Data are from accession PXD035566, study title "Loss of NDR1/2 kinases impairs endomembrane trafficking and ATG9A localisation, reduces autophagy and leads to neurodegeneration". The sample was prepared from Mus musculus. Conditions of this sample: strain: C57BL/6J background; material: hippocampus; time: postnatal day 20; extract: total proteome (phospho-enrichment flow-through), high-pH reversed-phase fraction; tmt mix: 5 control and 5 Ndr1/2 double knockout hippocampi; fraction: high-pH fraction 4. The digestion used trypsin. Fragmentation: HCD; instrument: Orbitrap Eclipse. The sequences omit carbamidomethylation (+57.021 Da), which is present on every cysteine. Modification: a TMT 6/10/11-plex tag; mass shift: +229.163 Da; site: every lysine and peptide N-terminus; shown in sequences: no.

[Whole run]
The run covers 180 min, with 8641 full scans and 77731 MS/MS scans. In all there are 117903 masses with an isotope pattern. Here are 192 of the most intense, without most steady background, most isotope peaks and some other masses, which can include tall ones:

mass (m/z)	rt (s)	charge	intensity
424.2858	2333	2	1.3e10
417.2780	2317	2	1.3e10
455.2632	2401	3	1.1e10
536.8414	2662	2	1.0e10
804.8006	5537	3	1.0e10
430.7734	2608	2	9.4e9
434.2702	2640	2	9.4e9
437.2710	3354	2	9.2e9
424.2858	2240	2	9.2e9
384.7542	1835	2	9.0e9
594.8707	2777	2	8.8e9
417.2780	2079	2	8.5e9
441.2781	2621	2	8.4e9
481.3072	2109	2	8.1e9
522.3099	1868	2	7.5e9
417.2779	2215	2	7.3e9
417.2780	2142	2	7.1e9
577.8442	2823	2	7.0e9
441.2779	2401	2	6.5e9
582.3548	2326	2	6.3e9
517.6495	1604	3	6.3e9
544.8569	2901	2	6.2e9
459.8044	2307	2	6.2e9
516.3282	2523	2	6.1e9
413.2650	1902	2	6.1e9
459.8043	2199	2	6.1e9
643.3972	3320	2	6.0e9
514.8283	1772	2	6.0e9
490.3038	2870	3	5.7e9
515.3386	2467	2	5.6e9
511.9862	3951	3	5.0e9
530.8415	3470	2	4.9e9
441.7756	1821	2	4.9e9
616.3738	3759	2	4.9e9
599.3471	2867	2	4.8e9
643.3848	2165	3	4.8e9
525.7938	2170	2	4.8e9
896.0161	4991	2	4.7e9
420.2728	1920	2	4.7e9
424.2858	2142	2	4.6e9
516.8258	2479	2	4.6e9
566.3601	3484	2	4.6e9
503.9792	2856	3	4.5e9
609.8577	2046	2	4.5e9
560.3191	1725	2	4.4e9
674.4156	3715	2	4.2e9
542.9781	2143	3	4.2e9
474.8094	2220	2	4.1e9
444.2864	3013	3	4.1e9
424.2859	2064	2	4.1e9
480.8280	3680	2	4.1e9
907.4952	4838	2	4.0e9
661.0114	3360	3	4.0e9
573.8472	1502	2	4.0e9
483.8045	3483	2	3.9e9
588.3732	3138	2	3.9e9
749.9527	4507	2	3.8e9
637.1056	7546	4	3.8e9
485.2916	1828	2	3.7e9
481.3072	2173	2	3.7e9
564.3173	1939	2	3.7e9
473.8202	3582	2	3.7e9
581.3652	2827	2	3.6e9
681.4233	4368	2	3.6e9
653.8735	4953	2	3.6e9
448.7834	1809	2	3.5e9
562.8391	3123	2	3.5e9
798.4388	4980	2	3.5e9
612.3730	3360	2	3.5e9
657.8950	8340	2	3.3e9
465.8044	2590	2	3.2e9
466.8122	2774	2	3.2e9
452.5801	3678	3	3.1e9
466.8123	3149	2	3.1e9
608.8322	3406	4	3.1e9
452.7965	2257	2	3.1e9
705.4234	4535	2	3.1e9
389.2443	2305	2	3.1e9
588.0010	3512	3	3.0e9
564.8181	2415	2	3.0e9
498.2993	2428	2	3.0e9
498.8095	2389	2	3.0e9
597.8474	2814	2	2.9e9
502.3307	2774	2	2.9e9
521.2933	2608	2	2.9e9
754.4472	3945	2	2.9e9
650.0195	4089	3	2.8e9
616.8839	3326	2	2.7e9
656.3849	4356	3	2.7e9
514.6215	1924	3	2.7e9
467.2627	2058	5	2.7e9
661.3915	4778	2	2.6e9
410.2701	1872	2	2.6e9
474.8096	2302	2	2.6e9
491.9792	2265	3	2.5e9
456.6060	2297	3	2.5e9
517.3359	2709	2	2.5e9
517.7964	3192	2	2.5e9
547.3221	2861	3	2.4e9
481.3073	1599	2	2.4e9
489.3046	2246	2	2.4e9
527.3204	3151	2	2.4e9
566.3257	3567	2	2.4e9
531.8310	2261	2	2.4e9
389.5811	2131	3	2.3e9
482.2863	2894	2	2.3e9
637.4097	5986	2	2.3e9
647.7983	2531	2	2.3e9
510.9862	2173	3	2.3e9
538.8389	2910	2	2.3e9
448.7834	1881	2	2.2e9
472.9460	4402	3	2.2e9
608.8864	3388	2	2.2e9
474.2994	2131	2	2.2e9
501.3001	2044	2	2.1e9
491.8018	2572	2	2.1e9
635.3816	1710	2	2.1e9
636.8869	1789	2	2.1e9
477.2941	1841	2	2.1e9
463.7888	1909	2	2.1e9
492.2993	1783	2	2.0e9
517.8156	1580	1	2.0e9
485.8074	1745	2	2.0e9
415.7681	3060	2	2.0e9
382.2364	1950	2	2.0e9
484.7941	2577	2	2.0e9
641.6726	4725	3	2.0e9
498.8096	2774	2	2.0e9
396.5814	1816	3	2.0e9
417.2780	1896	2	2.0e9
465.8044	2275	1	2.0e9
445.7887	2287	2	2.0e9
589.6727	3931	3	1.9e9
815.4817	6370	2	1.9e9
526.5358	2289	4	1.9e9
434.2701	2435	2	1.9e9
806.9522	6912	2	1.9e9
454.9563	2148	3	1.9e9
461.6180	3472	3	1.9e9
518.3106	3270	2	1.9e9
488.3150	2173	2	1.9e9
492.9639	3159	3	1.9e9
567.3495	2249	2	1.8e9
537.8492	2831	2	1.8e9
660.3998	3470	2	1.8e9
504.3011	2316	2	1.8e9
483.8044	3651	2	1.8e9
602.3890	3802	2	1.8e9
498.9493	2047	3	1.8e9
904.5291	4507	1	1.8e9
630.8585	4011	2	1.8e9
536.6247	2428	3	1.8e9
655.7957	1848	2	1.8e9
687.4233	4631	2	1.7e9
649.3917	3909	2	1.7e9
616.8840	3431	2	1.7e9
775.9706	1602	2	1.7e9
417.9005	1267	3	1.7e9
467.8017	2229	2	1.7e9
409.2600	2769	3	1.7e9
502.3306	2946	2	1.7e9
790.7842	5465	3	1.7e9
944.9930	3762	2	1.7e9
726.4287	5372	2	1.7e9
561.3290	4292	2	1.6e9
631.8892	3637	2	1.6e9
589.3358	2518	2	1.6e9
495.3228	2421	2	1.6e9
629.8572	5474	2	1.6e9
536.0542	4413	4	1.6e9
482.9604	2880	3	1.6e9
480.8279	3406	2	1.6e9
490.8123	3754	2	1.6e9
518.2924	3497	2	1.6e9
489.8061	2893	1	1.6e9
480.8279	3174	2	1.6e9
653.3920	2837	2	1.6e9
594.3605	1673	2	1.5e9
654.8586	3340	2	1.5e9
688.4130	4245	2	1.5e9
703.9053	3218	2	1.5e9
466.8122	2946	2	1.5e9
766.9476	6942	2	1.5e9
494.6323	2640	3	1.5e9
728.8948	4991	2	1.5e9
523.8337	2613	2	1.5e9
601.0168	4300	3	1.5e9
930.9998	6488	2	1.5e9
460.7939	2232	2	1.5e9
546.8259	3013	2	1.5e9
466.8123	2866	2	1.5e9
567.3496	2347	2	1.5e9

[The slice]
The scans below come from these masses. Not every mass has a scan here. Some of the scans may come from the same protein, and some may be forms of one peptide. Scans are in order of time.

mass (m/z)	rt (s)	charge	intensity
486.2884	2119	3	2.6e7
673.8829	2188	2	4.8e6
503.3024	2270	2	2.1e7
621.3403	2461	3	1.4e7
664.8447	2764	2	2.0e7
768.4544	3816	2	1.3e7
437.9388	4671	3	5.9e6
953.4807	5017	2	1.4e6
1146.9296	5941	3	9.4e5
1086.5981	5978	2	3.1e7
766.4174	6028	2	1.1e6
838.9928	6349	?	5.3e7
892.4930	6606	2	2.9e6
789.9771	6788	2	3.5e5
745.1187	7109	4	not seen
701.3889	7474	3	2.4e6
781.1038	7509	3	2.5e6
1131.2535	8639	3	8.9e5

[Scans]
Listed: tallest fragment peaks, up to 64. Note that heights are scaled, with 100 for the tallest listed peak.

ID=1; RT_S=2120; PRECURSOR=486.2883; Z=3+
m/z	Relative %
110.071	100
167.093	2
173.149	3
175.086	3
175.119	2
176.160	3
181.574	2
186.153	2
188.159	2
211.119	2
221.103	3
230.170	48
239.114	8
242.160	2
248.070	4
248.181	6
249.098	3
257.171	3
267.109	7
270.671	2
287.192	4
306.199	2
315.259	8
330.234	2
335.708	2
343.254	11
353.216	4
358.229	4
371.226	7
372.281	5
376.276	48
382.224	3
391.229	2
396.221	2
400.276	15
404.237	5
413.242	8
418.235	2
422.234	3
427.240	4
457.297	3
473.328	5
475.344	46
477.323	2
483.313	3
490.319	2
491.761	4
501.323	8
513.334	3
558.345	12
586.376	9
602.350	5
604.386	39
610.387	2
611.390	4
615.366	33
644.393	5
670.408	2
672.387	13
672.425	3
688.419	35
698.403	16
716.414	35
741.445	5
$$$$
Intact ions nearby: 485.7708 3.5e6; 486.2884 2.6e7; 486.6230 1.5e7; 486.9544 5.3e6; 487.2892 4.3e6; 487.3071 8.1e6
Assignments:
  110.071 Imm-H
  211.119 int TH-28
  221.103 int TH-18
  230.170 intact tag
  239.114 int TH
  249.098 int HE-18
  267.109 int HE
  315.259 a1
  343.254 b1
  371.226 y4^2
  372.281 a2
  376.276 y1
  400.276 b2
  418.235 b7-18^2
  427.240 b7^2
  473.328 a3
  475.344 y2
  483.313 b3-18
  491.761 b8^2
  501.323 b3
  558.345 b4
  586.376 y3-18
  604.386 y3
  615.366 b5
  688.419 a6
  698.403 b6-18
  716.414 b6
  741.445 y4
Rank 1: LGTGGTHEVK 0.99
Protein: Microtubule-associated serine/threonine-protein kinase 3 (Mast3, Q3U214)

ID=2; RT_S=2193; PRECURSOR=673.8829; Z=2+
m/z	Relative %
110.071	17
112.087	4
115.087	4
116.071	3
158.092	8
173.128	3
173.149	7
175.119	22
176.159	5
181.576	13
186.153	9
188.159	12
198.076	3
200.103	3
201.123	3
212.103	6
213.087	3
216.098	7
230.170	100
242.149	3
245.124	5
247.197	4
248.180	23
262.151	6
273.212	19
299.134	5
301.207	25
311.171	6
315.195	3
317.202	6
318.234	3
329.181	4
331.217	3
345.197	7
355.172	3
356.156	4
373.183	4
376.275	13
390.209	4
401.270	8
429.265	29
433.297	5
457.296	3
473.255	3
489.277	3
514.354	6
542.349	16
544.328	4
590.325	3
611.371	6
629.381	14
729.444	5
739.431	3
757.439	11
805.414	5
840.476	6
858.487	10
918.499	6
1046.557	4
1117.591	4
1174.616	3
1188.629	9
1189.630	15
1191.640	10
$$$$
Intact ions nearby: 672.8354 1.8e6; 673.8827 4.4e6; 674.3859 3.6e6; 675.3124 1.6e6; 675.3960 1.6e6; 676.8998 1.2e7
Assignments:
  112.087 Imm-R-17
  158.092 y1-17
  175.119 y1
  230.170 intact tag
  245.124 y2-17
  262.151 y2
  273.212 a1
  301.207 b1
  311.171 int QLS-18
  329.181 int QLS
  373.183 y3-17
  390.209 y3
  401.270 a2
  429.265 b2
  489.277 y4
  514.354 a3
  542.349 b3
  590.325 y5
  611.371 b4-18
  629.381 b4
  729.444 a5
  739.431 b5-18
  757.439 b5
  805.414 y7
  840.476 b6-18
  858.487 b6
  918.499 y8
  1046.557 y9
Rank 1: AQLSQTVQSR 0.99
Protein: Serine/threonine-protein phosphatase 4 regulatory subunit 4 (Ppp4r4, Q8C0Y0)

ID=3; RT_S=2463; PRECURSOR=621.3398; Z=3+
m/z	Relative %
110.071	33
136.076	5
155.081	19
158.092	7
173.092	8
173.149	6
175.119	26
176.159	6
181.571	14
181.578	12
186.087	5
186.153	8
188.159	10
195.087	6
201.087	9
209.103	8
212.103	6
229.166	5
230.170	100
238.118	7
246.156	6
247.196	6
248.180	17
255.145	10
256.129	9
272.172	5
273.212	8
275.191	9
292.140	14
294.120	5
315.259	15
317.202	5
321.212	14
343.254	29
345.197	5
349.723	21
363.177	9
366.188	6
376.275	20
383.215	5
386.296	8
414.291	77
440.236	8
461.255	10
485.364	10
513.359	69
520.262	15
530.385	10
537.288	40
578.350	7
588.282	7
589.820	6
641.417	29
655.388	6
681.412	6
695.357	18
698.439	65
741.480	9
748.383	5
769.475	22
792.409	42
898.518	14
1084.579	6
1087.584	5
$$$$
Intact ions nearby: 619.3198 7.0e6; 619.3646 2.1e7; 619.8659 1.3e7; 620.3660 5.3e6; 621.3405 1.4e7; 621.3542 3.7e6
Assignments:
  110.071 Imm-H
  155.081 int PG
  158.092 y1-17
  173.092 int AT
  175.119 y1
  186.087 int QG
  195.087 int GH
  201.087 int AE
  209.103 int HA
  230.170 intact tag
  238.118 int TPG-18
  246.156 y2
  256.129 int TPG
  292.140 int PGH
  315.259 a1
  343.254 b1
  363.177 int PGHA
  366.188 y3-17
  383.215 y3
  386.296 a2
  414.291 b2
  440.236 y4
  485.364 a3
  513.359 b3
  520.262 y5-17
  537.288 y5
  641.417 b4
  681.412 b5-17
  695.357 y7
  698.439 b5
  741.480 a6
  769.475 b6
  792.409 y8
  898.518 b7
Rank 1: IAVQGAEATPGTPGHAR 0.99
Protein: Microtubule-associated serine/threonine-protein kinase 3 (Mast3, Q3U214)

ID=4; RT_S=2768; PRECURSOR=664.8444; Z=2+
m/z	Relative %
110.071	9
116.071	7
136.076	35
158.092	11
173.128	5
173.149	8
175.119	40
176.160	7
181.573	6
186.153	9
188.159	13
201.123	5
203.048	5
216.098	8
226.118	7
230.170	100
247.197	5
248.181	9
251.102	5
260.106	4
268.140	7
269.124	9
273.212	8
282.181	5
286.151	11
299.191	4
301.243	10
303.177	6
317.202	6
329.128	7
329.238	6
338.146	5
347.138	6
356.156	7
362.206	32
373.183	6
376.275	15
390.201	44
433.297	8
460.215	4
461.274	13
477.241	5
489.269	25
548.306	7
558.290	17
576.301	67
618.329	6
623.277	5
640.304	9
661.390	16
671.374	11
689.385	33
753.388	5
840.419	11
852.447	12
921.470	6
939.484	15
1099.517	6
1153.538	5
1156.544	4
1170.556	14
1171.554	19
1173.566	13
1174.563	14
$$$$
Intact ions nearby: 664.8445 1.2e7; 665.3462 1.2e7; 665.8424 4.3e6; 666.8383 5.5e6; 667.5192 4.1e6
Assignments:
  136.076 Imm-Y
  158.092 y1-17
  173.128 int SI-28
  175.119 y1
  201.123 int SI
  216.098 int SQ
  230.170 intact tag
  251.102 int YS
  286.151 y2-17
  303.177 y2
  362.206 a1
  373.183 y3-17
  390.201 b1
  460.215 y4-17
  461.274 a2
  477.241 y4
  489.269 b2
  548.306 a3
  558.290 b3-18
  576.301 b3
  623.277 y5-17
  640.304 y5
  661.390 a4
  671.374 b4-18
  689.385 b4
  753.388 y6
  840.419 y7
  852.447 b5
  921.470 b6-18
  939.484 b6
Rank 1: CVSIYSSQR 0.99
Protein: Semaphorin-7A (Sema7a, Q9QUR8)

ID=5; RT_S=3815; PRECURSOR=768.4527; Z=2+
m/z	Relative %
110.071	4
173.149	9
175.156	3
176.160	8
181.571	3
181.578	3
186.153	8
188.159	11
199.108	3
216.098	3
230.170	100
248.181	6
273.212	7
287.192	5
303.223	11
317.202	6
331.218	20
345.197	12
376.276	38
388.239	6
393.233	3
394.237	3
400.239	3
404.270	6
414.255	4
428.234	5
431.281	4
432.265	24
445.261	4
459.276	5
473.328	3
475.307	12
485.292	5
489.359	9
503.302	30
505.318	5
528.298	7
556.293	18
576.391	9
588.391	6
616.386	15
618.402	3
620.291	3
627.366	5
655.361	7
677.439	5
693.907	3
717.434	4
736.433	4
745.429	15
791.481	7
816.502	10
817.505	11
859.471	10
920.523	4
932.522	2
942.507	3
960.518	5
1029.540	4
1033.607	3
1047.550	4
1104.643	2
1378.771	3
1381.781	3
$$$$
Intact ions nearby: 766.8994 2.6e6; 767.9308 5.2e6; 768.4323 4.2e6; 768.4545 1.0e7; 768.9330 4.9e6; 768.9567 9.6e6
Assignments:
  216.098 int NT
  230.170 intact tag
  303.223 a1
  331.218 b1
  376.276 y1
  404.270 a2
  414.255 b2-18
  432.265 b2
  475.307 a3
  485.292 b3-18
  489.359 y2
  503.302 b3
  576.391 y3
  588.391 a4
  616.386 b4
  677.439 y4
  717.434 a5
  745.429 b5
  791.481 y5
  859.471 b6
  920.523 y6
  932.522 a7
  942.507 b7-18
  960.518 b7
  1029.540 b8-18
  1033.607 y7
  1047.550 b8
  1104.643 y8
Rank 1: TTALENTSIK 0.99
Protein: Microtubule-associated serine/threonine-protein kinase 3 (Mast3, Q3U214)

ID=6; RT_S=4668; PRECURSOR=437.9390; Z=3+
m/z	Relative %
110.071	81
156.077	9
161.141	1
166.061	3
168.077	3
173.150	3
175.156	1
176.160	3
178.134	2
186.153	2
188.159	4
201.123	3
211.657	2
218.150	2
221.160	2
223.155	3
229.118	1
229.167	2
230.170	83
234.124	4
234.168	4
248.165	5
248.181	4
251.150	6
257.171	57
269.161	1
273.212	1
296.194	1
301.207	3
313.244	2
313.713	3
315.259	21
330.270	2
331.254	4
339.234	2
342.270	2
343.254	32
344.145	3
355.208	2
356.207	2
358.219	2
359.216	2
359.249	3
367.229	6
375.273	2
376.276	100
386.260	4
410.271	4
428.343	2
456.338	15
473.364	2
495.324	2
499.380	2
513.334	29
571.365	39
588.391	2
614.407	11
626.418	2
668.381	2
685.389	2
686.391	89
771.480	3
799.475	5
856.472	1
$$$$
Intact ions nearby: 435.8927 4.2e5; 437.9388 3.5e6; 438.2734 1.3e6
Assignments:
  110.071 Imm-H
  201.123 int LD-28
  223.155 int LH-28
  229.118 int LD
  230.170 intact tag
  251.150 int LH
  257.171 y2^2
  313.713 y3^2
  315.259 a1
  343.254 b1
  344.145 int LDD
  359.249 y1-17
  376.276 y1
  428.343 a2
  456.338 b2
  495.324 y2-18
  513.334 y2
  571.365 b3
  626.418 y3
  668.381 b4-18
  686.391 b4
  771.480 a5
  799.475 b5
  856.472 y5
Rank 1: ILDDLHK 0.99
Protein: SANT and BTB domain regulator of class switch recombination (Sanbr, Q68FF0)

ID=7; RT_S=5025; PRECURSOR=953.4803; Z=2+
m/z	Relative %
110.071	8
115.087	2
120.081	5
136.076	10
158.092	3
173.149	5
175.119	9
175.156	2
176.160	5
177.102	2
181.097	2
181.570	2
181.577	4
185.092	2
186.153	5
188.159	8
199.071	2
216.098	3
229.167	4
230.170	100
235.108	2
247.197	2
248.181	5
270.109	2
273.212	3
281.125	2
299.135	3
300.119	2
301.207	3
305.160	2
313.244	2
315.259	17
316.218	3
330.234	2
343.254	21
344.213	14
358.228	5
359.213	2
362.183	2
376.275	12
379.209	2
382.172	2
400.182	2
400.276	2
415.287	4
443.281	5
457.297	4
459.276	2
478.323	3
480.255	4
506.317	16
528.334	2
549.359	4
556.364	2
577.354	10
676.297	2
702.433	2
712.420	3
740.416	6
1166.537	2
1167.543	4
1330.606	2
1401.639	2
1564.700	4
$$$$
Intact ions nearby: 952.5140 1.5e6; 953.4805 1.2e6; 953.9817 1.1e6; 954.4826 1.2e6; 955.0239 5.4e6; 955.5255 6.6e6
Assignments:
  120.081 Imm-F
  136.076 Imm-Y
  158.092 y1-17
  175.119 y1
  230.170 intact tag
  281.125 int PSN-18
  299.135 int PSN
  305.160 y2-17
  315.259 a1
  343.254 b1
  362.183 y3-17
  379.209 y3
  400.182 int PSNT
  478.323 a2
  480.255 y4
  506.317 b2
  549.359 a3
  577.354 b3
  712.420 a4
  740.416 b4
  1166.537 y11
Rank 1: IYAYPSNTASETGFR 0.99
Protein: Transmembrane protein 192 (Tmem192, Q9CXT7)

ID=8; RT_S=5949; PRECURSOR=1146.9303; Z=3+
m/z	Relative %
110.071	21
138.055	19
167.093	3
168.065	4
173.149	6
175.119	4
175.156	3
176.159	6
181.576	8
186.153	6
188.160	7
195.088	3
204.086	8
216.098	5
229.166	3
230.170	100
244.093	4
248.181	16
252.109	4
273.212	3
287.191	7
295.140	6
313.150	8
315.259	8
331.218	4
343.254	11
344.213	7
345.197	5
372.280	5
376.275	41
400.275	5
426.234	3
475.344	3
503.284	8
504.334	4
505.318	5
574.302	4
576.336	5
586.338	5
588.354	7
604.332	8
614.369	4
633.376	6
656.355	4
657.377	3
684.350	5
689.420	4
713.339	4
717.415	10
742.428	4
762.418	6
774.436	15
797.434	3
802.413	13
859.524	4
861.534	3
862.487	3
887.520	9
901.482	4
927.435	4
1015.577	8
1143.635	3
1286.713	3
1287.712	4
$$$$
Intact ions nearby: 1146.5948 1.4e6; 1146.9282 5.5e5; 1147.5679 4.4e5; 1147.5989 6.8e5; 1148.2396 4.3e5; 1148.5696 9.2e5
Assignments:
  110.071 Imm-H
  230.170 intact tag
  295.140 int PSQ-18
  313.150 int PSQ
  315.259 a1
  343.254 b1
  376.275 y1
  426.234 int SQIP
  503.284 b2
  505.318 y2
  576.336 a3
  604.332 b3
  633.376 y3
  689.420 a4
  717.415 b4
  762.418 y4
  774.436 b5
  859.524 a6
  887.520 b6
  1015.577 b7
  1143.635 b8
  1286.713 y9
  1287.712 y9+i
Rank 1: LCTLGLQQENGHNESQIPSQIVEQEK via the M+1 peak 0.95
Protein: Serine/threonine-protein phosphatase 4 regulatory subunit 4 (Ppp4r4, Q8C0Y0)

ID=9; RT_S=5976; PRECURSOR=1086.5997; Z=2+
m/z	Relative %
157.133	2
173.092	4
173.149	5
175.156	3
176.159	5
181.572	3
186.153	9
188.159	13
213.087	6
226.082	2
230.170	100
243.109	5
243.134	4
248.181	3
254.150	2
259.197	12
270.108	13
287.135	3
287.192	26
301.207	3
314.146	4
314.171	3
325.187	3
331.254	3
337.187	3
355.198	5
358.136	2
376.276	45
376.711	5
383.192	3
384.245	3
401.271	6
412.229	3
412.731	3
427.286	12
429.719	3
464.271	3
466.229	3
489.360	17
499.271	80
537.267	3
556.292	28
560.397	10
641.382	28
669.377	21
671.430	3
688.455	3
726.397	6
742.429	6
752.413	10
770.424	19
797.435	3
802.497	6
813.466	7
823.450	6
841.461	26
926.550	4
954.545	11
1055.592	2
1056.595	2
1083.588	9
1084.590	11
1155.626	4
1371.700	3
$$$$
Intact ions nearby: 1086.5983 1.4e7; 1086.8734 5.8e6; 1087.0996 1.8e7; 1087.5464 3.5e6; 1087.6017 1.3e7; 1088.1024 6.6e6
Assignments:
  173.092 int TA
  213.087 int PD
  230.170 intact tag
  243.109 int NQ
  243.134 int LE
  259.197 a1
  270.108 int PDG
  287.192 b1
  314.146 int NQA
  314.171 int ALE
  358.136 int DNQ
  376.276 y1
  383.192 int PDGL
  384.245 b2
  489.360 y2
  499.271 b3
  556.292 b4
  560.397 y3
  641.382 a5
  669.377 b5
  671.430 y4-17
  688.455 y4
  742.429 a6
  752.413 y12^2
  770.424 b6
  802.497 y5
  813.466 a7
  823.450 b7-18
  841.461 b7
  926.550 a8
  954.545 b8
  1055.592 a9
  1056.595 a9+i
  1083.588 b9
  1084.590 b9+i
Rank 1: GPDGLTALEATDNQAIK 0.99
Protein: Myotrophin (Mtpn, P62774)

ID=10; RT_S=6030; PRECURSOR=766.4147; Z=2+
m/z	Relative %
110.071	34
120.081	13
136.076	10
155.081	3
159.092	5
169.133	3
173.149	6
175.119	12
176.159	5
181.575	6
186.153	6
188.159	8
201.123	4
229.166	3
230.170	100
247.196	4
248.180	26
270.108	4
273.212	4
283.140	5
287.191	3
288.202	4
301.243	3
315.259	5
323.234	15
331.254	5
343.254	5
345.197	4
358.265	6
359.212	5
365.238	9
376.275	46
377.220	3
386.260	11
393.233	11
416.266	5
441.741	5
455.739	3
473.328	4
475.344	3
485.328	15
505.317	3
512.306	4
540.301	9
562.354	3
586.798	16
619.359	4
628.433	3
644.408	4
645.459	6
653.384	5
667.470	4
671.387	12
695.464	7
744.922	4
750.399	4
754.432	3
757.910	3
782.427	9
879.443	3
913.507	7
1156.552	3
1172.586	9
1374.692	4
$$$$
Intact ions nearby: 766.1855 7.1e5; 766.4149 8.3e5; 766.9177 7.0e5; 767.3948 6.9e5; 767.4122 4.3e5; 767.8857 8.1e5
Assignments:
  120.081 Imm-F
  136.076 Imm-Y
  230.170 intact tag
  358.265 y1-18
  365.238 a1
  376.275 y1
  393.233 b1
  512.306 a2
  540.301 b2
  619.359 y3
  653.384 b3
  750.399 y4
  754.432 a4
  782.427 b4
  879.443 y5
  1156.552 b7
Rank 1: YFLEMQDK 0.99
Protein: Microtubule-associated serine/threonine-protein kinase 3 (Mast3, Q3U214)

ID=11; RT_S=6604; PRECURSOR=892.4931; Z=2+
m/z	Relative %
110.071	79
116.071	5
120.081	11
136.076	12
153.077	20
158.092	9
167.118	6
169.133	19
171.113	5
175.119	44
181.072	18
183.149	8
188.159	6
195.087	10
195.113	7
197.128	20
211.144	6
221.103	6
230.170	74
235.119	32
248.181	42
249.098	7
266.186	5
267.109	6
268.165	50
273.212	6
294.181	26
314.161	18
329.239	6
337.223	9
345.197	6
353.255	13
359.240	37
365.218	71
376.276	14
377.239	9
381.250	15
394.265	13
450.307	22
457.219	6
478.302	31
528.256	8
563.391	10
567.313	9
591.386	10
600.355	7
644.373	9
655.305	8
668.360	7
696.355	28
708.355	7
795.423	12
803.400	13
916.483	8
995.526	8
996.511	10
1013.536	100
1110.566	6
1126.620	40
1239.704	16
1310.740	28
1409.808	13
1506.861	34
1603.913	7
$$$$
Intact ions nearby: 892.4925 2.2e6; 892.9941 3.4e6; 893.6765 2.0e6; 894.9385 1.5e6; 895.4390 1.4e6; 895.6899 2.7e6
Assignments: -
Rank 1: unassigned

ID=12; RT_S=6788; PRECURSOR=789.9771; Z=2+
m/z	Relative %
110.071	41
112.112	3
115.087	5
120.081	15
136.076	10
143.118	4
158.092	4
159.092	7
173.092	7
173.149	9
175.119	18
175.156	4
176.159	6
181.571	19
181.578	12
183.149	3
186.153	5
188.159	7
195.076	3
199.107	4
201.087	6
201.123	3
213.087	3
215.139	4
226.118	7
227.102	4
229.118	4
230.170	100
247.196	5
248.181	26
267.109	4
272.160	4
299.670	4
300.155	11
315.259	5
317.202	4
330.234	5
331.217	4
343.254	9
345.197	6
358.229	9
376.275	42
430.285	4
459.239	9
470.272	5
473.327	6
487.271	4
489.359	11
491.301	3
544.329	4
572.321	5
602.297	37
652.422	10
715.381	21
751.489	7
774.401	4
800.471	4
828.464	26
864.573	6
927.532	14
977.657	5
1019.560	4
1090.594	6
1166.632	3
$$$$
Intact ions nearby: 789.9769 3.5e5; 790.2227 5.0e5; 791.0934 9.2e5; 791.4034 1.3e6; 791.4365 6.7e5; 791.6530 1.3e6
Assignments:
  136.076 Imm-Y
  230.170 intact tag
  330.234 a1
  358.229 b1
  376.275 y1
  487.271 b2
  489.359 y2
  602.297 b3
  652.422 y3
  715.381 b4
  751.489 y4
  800.471 a5
  828.464 b5
  864.573 y5
  927.532 b6
  977.657 y6
  1090.594 b7
Rank 1: QEDIIVYLK 0.99
Protein: Transmembrane protein 192 (Tmem192, Q9CXT7)

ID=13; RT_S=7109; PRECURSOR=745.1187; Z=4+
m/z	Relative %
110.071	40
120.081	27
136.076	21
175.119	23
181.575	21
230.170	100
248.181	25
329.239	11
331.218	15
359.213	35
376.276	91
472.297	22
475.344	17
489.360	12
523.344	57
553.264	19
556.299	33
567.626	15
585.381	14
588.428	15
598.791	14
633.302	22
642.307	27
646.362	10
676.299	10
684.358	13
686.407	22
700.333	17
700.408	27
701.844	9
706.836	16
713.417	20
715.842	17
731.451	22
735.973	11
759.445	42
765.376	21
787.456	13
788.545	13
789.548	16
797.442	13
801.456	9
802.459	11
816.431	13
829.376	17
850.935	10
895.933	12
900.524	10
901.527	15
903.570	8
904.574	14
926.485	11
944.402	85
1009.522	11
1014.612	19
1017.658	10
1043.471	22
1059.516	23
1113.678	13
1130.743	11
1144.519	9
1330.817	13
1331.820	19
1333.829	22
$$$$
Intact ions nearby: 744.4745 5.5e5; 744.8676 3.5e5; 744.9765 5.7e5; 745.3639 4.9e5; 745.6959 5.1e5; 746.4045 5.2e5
Assignments:
  110.071 Imm-H
  120.081 Imm-F
  175.119 y1
  230.170 intact tag
  329.239 b1
  556.299 y4
  598.791 b9^2
  633.302 b10-18^2
  642.307 b10^2
  684.358 y5
  706.836 b11-18^2
  715.842 b11^2
  765.376 b12^2
  797.442 y6
  816.431 b6
  895.933 b14^2
  926.485 y7
  1009.522 y8-64
  1059.516 b8
Rank 1: VVESGDQDHSFVFNIM[Oxidation]EIQPFHR via the M+1 peak 0.99
Protein: Semaphorin-7A (Sema7a, Q9QUR8)

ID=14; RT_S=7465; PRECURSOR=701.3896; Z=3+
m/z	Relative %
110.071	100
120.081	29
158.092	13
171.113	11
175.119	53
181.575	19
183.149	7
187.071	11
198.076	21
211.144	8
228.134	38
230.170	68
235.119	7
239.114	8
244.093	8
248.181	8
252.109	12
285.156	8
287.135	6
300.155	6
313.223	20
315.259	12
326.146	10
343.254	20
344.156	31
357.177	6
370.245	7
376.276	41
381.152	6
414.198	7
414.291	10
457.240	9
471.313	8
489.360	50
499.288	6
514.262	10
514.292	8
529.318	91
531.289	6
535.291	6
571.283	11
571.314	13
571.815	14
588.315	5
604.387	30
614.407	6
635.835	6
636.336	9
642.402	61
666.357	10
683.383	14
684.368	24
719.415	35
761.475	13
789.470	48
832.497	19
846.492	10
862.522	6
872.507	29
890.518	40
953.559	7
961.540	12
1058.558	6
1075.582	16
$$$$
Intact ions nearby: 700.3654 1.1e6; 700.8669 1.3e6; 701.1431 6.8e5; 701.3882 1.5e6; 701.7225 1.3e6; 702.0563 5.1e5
Assignments:
  110.071 Imm-H
  120.081 Imm-F
  187.071 int AD
  230.170 intact tag
  239.114 int TH
  244.093 int NE
  252.109 int HN
  300.155 int ADL
  315.259 a1
  343.254 b1
  357.177 int NEI
  376.276 y1
  381.152 int HNE
  414.291 b2
  489.360 y2
  514.292 b7^2
  529.318 b3
  571.314 b8^2
  571.815 b8^2+i
  604.387 y3
  614.407 a4
  635.835 b9^2
  636.336 b9^2+i
  642.402 b4
  719.415 y4
  761.475 a5
  789.470 b5
  832.497 y5
  862.522 a6
  872.507 b6-18
  890.518 b6
  961.540 y6
  1058.558 y7-17
  1075.582 y7
Rank 1: IADLFTHNEIDDLK 0.99
Protein: SANT and BTB domain regulator of class switch recombination (Sanbr, Q68FF0)

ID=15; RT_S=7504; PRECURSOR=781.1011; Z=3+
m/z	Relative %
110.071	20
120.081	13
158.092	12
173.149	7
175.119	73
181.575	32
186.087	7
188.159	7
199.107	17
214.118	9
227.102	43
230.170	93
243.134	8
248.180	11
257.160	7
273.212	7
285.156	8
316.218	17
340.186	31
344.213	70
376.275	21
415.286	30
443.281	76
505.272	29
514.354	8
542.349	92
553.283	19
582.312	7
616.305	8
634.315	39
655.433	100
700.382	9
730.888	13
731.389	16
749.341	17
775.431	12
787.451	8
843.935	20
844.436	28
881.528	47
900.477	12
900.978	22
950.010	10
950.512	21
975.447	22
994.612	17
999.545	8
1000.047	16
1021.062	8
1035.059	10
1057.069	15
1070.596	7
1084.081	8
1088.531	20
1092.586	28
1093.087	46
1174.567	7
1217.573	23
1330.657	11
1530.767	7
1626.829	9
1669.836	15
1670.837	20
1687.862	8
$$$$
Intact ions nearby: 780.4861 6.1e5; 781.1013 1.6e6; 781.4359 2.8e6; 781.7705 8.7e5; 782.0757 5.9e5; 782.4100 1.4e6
Assignments:
  158.092 y1-17
  175.119 y1
  199.107 int PE-28
  227.102 int PE
  230.170 intact tag
  243.134 int EL
  257.160 y2-17
  316.218 a1
  340.186 int LPE
  344.213 b1
  415.286 a2
  443.281 b2
  505.272 y5
  514.354 a3
  542.349 b3
  553.283 y10^2
  582.312 int PELIE
  616.305 y6-18
  634.315 y6
  655.433 b4
  730.888 y13^2
  731.389 y13^2+i
  749.341 y7
  775.431 precursor-17^3
  843.935 y15^2
  844.436 y15^2+i
  881.528 b6
  900.477 y16^2
  900.978 y16^2+i
  950.010 y17^2
  950.512 y17^2+i
  975.447 y9-17
  994.612 b7
  999.545 y18^2
  1000.047 y18^2+i
  1088.531 y10-17
  1217.573 y11-17
  1330.657 y12-17
  1669.836 y15-17
  1670.837 y15-17+i
Rank 1: NVVLPELIELSRDESGSVR 0.99
Protein: Serine/threonine-protein phosphatase 4 regulatory subunit 4 (Ppp4r4, Q8C0Y0)

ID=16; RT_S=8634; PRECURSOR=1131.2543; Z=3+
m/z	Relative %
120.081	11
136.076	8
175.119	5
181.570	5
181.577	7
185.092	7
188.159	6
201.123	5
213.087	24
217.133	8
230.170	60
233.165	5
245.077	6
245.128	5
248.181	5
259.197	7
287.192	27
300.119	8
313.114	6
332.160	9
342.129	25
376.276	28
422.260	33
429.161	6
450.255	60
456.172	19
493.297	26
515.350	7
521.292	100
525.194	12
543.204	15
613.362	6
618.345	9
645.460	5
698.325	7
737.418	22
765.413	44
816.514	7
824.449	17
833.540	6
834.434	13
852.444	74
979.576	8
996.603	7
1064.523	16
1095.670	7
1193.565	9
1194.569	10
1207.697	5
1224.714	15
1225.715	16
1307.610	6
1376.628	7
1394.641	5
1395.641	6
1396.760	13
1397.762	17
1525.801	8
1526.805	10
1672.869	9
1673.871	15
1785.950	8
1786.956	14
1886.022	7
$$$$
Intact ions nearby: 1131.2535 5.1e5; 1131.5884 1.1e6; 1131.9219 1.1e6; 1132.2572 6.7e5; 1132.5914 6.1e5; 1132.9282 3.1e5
Assignments:
  120.081 Imm-F
  136.076 Imm-Y
  185.092 int SP
  201.123 int SL
  213.087 int PD
  217.133 int PF-28
  230.170 intact tag
  245.077 int DE
  245.128 int PF
  259.197 a1
  287.192 b1
  300.119 int SPD
  332.160 int YAP
  342.129 int PDE
  376.276 y1
  422.260 a2
  429.161 int SPDE
  450.255 b2
  456.172 int PDEN
  493.297 a3
  515.350 y2-17
  521.292 b3
  543.204 int PDENS
  618.345 b4
  645.460 y3
  737.418 a5
  765.413 b5
  816.514 y5-17
  824.449 a6
  833.540 y5
  834.434 b6-18
  852.444 b6
  979.576 y6-17
  996.603 y6
  1064.523 b8
  1095.670 y7
  1193.565 b9
  1194.569 b9+i
  1207.697 y8-17
  1224.714 y8
  1225.715 y8+i
  1307.610 b10
  1376.628 b11-18
  1394.641 b11
  1395.641 b11+i
  1396.760 y10
  1397.762 y10+i
  1525.801 y11
  1526.805 y11+i
  1672.869 y12
  1673.871 y12+i
  1785.950 y13
  1786.956 y13+i
Rank 1: GYAPFSPDENSLVLFEGDEVYSTIRK 0.99
Protein: Semaphorin-7A (Sema7a, Q9QUR8)

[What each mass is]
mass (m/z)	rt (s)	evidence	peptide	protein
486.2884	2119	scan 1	LGTGGTHEVK	Mast3
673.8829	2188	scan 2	AQLSQTVQSR	Ppp4r4
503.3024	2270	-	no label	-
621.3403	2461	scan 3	IAVQGAEATPGTPGHAR	Mast3
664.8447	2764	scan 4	CVSIYSSQR	Sema7a
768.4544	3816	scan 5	TTALENTSIK	Mast3
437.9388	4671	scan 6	ILDDLHK	Sanbr
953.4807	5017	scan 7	IYAYPSNTASETGFR	Tmem192
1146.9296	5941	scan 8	LCTLGLQQENGHNESQIPSQIVEQEK via the M+1 peak	Ppp4r4
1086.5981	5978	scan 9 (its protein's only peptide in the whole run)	GPDGLTALEATDNQAIK	Mtpn (rests on one peptide)
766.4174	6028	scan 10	YFLEMQDK	Mast3
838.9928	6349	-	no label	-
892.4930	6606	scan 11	no label	-
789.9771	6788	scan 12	QEDIIVYLK	Tmem192
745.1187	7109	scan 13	VVESGDQDHSFVFNIM[Oxidation]EIQPFHR via the M+1 peak	Sema7a
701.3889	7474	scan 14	IADLFTHNEIDDLK	Sanbr
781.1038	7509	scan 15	NVVLPELIELSRDESGSVR	Ppp4r4
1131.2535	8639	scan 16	GYAPFSPDENSLVLFEGDEVYSTIRK	Sema7a

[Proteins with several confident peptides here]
- Scans 1, 3, 5 and 10: 4 peptides of Microtubule-associated serine/threonine-protein kinase 3 (Mast3, Q3U214). These scans cover residues 260-267, 648-657, 1050-1059 and 1303-1319 of its 1321 residues.
- Scans 2, 8 and 15: 3 peptides of Serine/threonine-protein phosphatase 4 regulatory subunit 4 (Ppp4r4, Q8C0Y0). These scans cover residues 183-192, 252-270 and 345-370 of its 875 residues.
- Scans 4, 13 and 16: 3 peptides of Semaphorin-7A (Sema7a, Q9QUR8). These scans cover residues 166-191, 437-459 and 516-524 of its 664 residues.
- Scans 6 and 14: 2 peptides of SANT and BTB domain regulator of class switch recombination (Sanbr, Q68FF0). These scans cover residues 276-289 and 483-489 of its 718 residues.
- Scans 7 and 12: 2 peptides of Transmembrane protein 192 (Tmem192, Q9CXT7). These scans cover residues 212-226 and 238-246 of its 266 residues.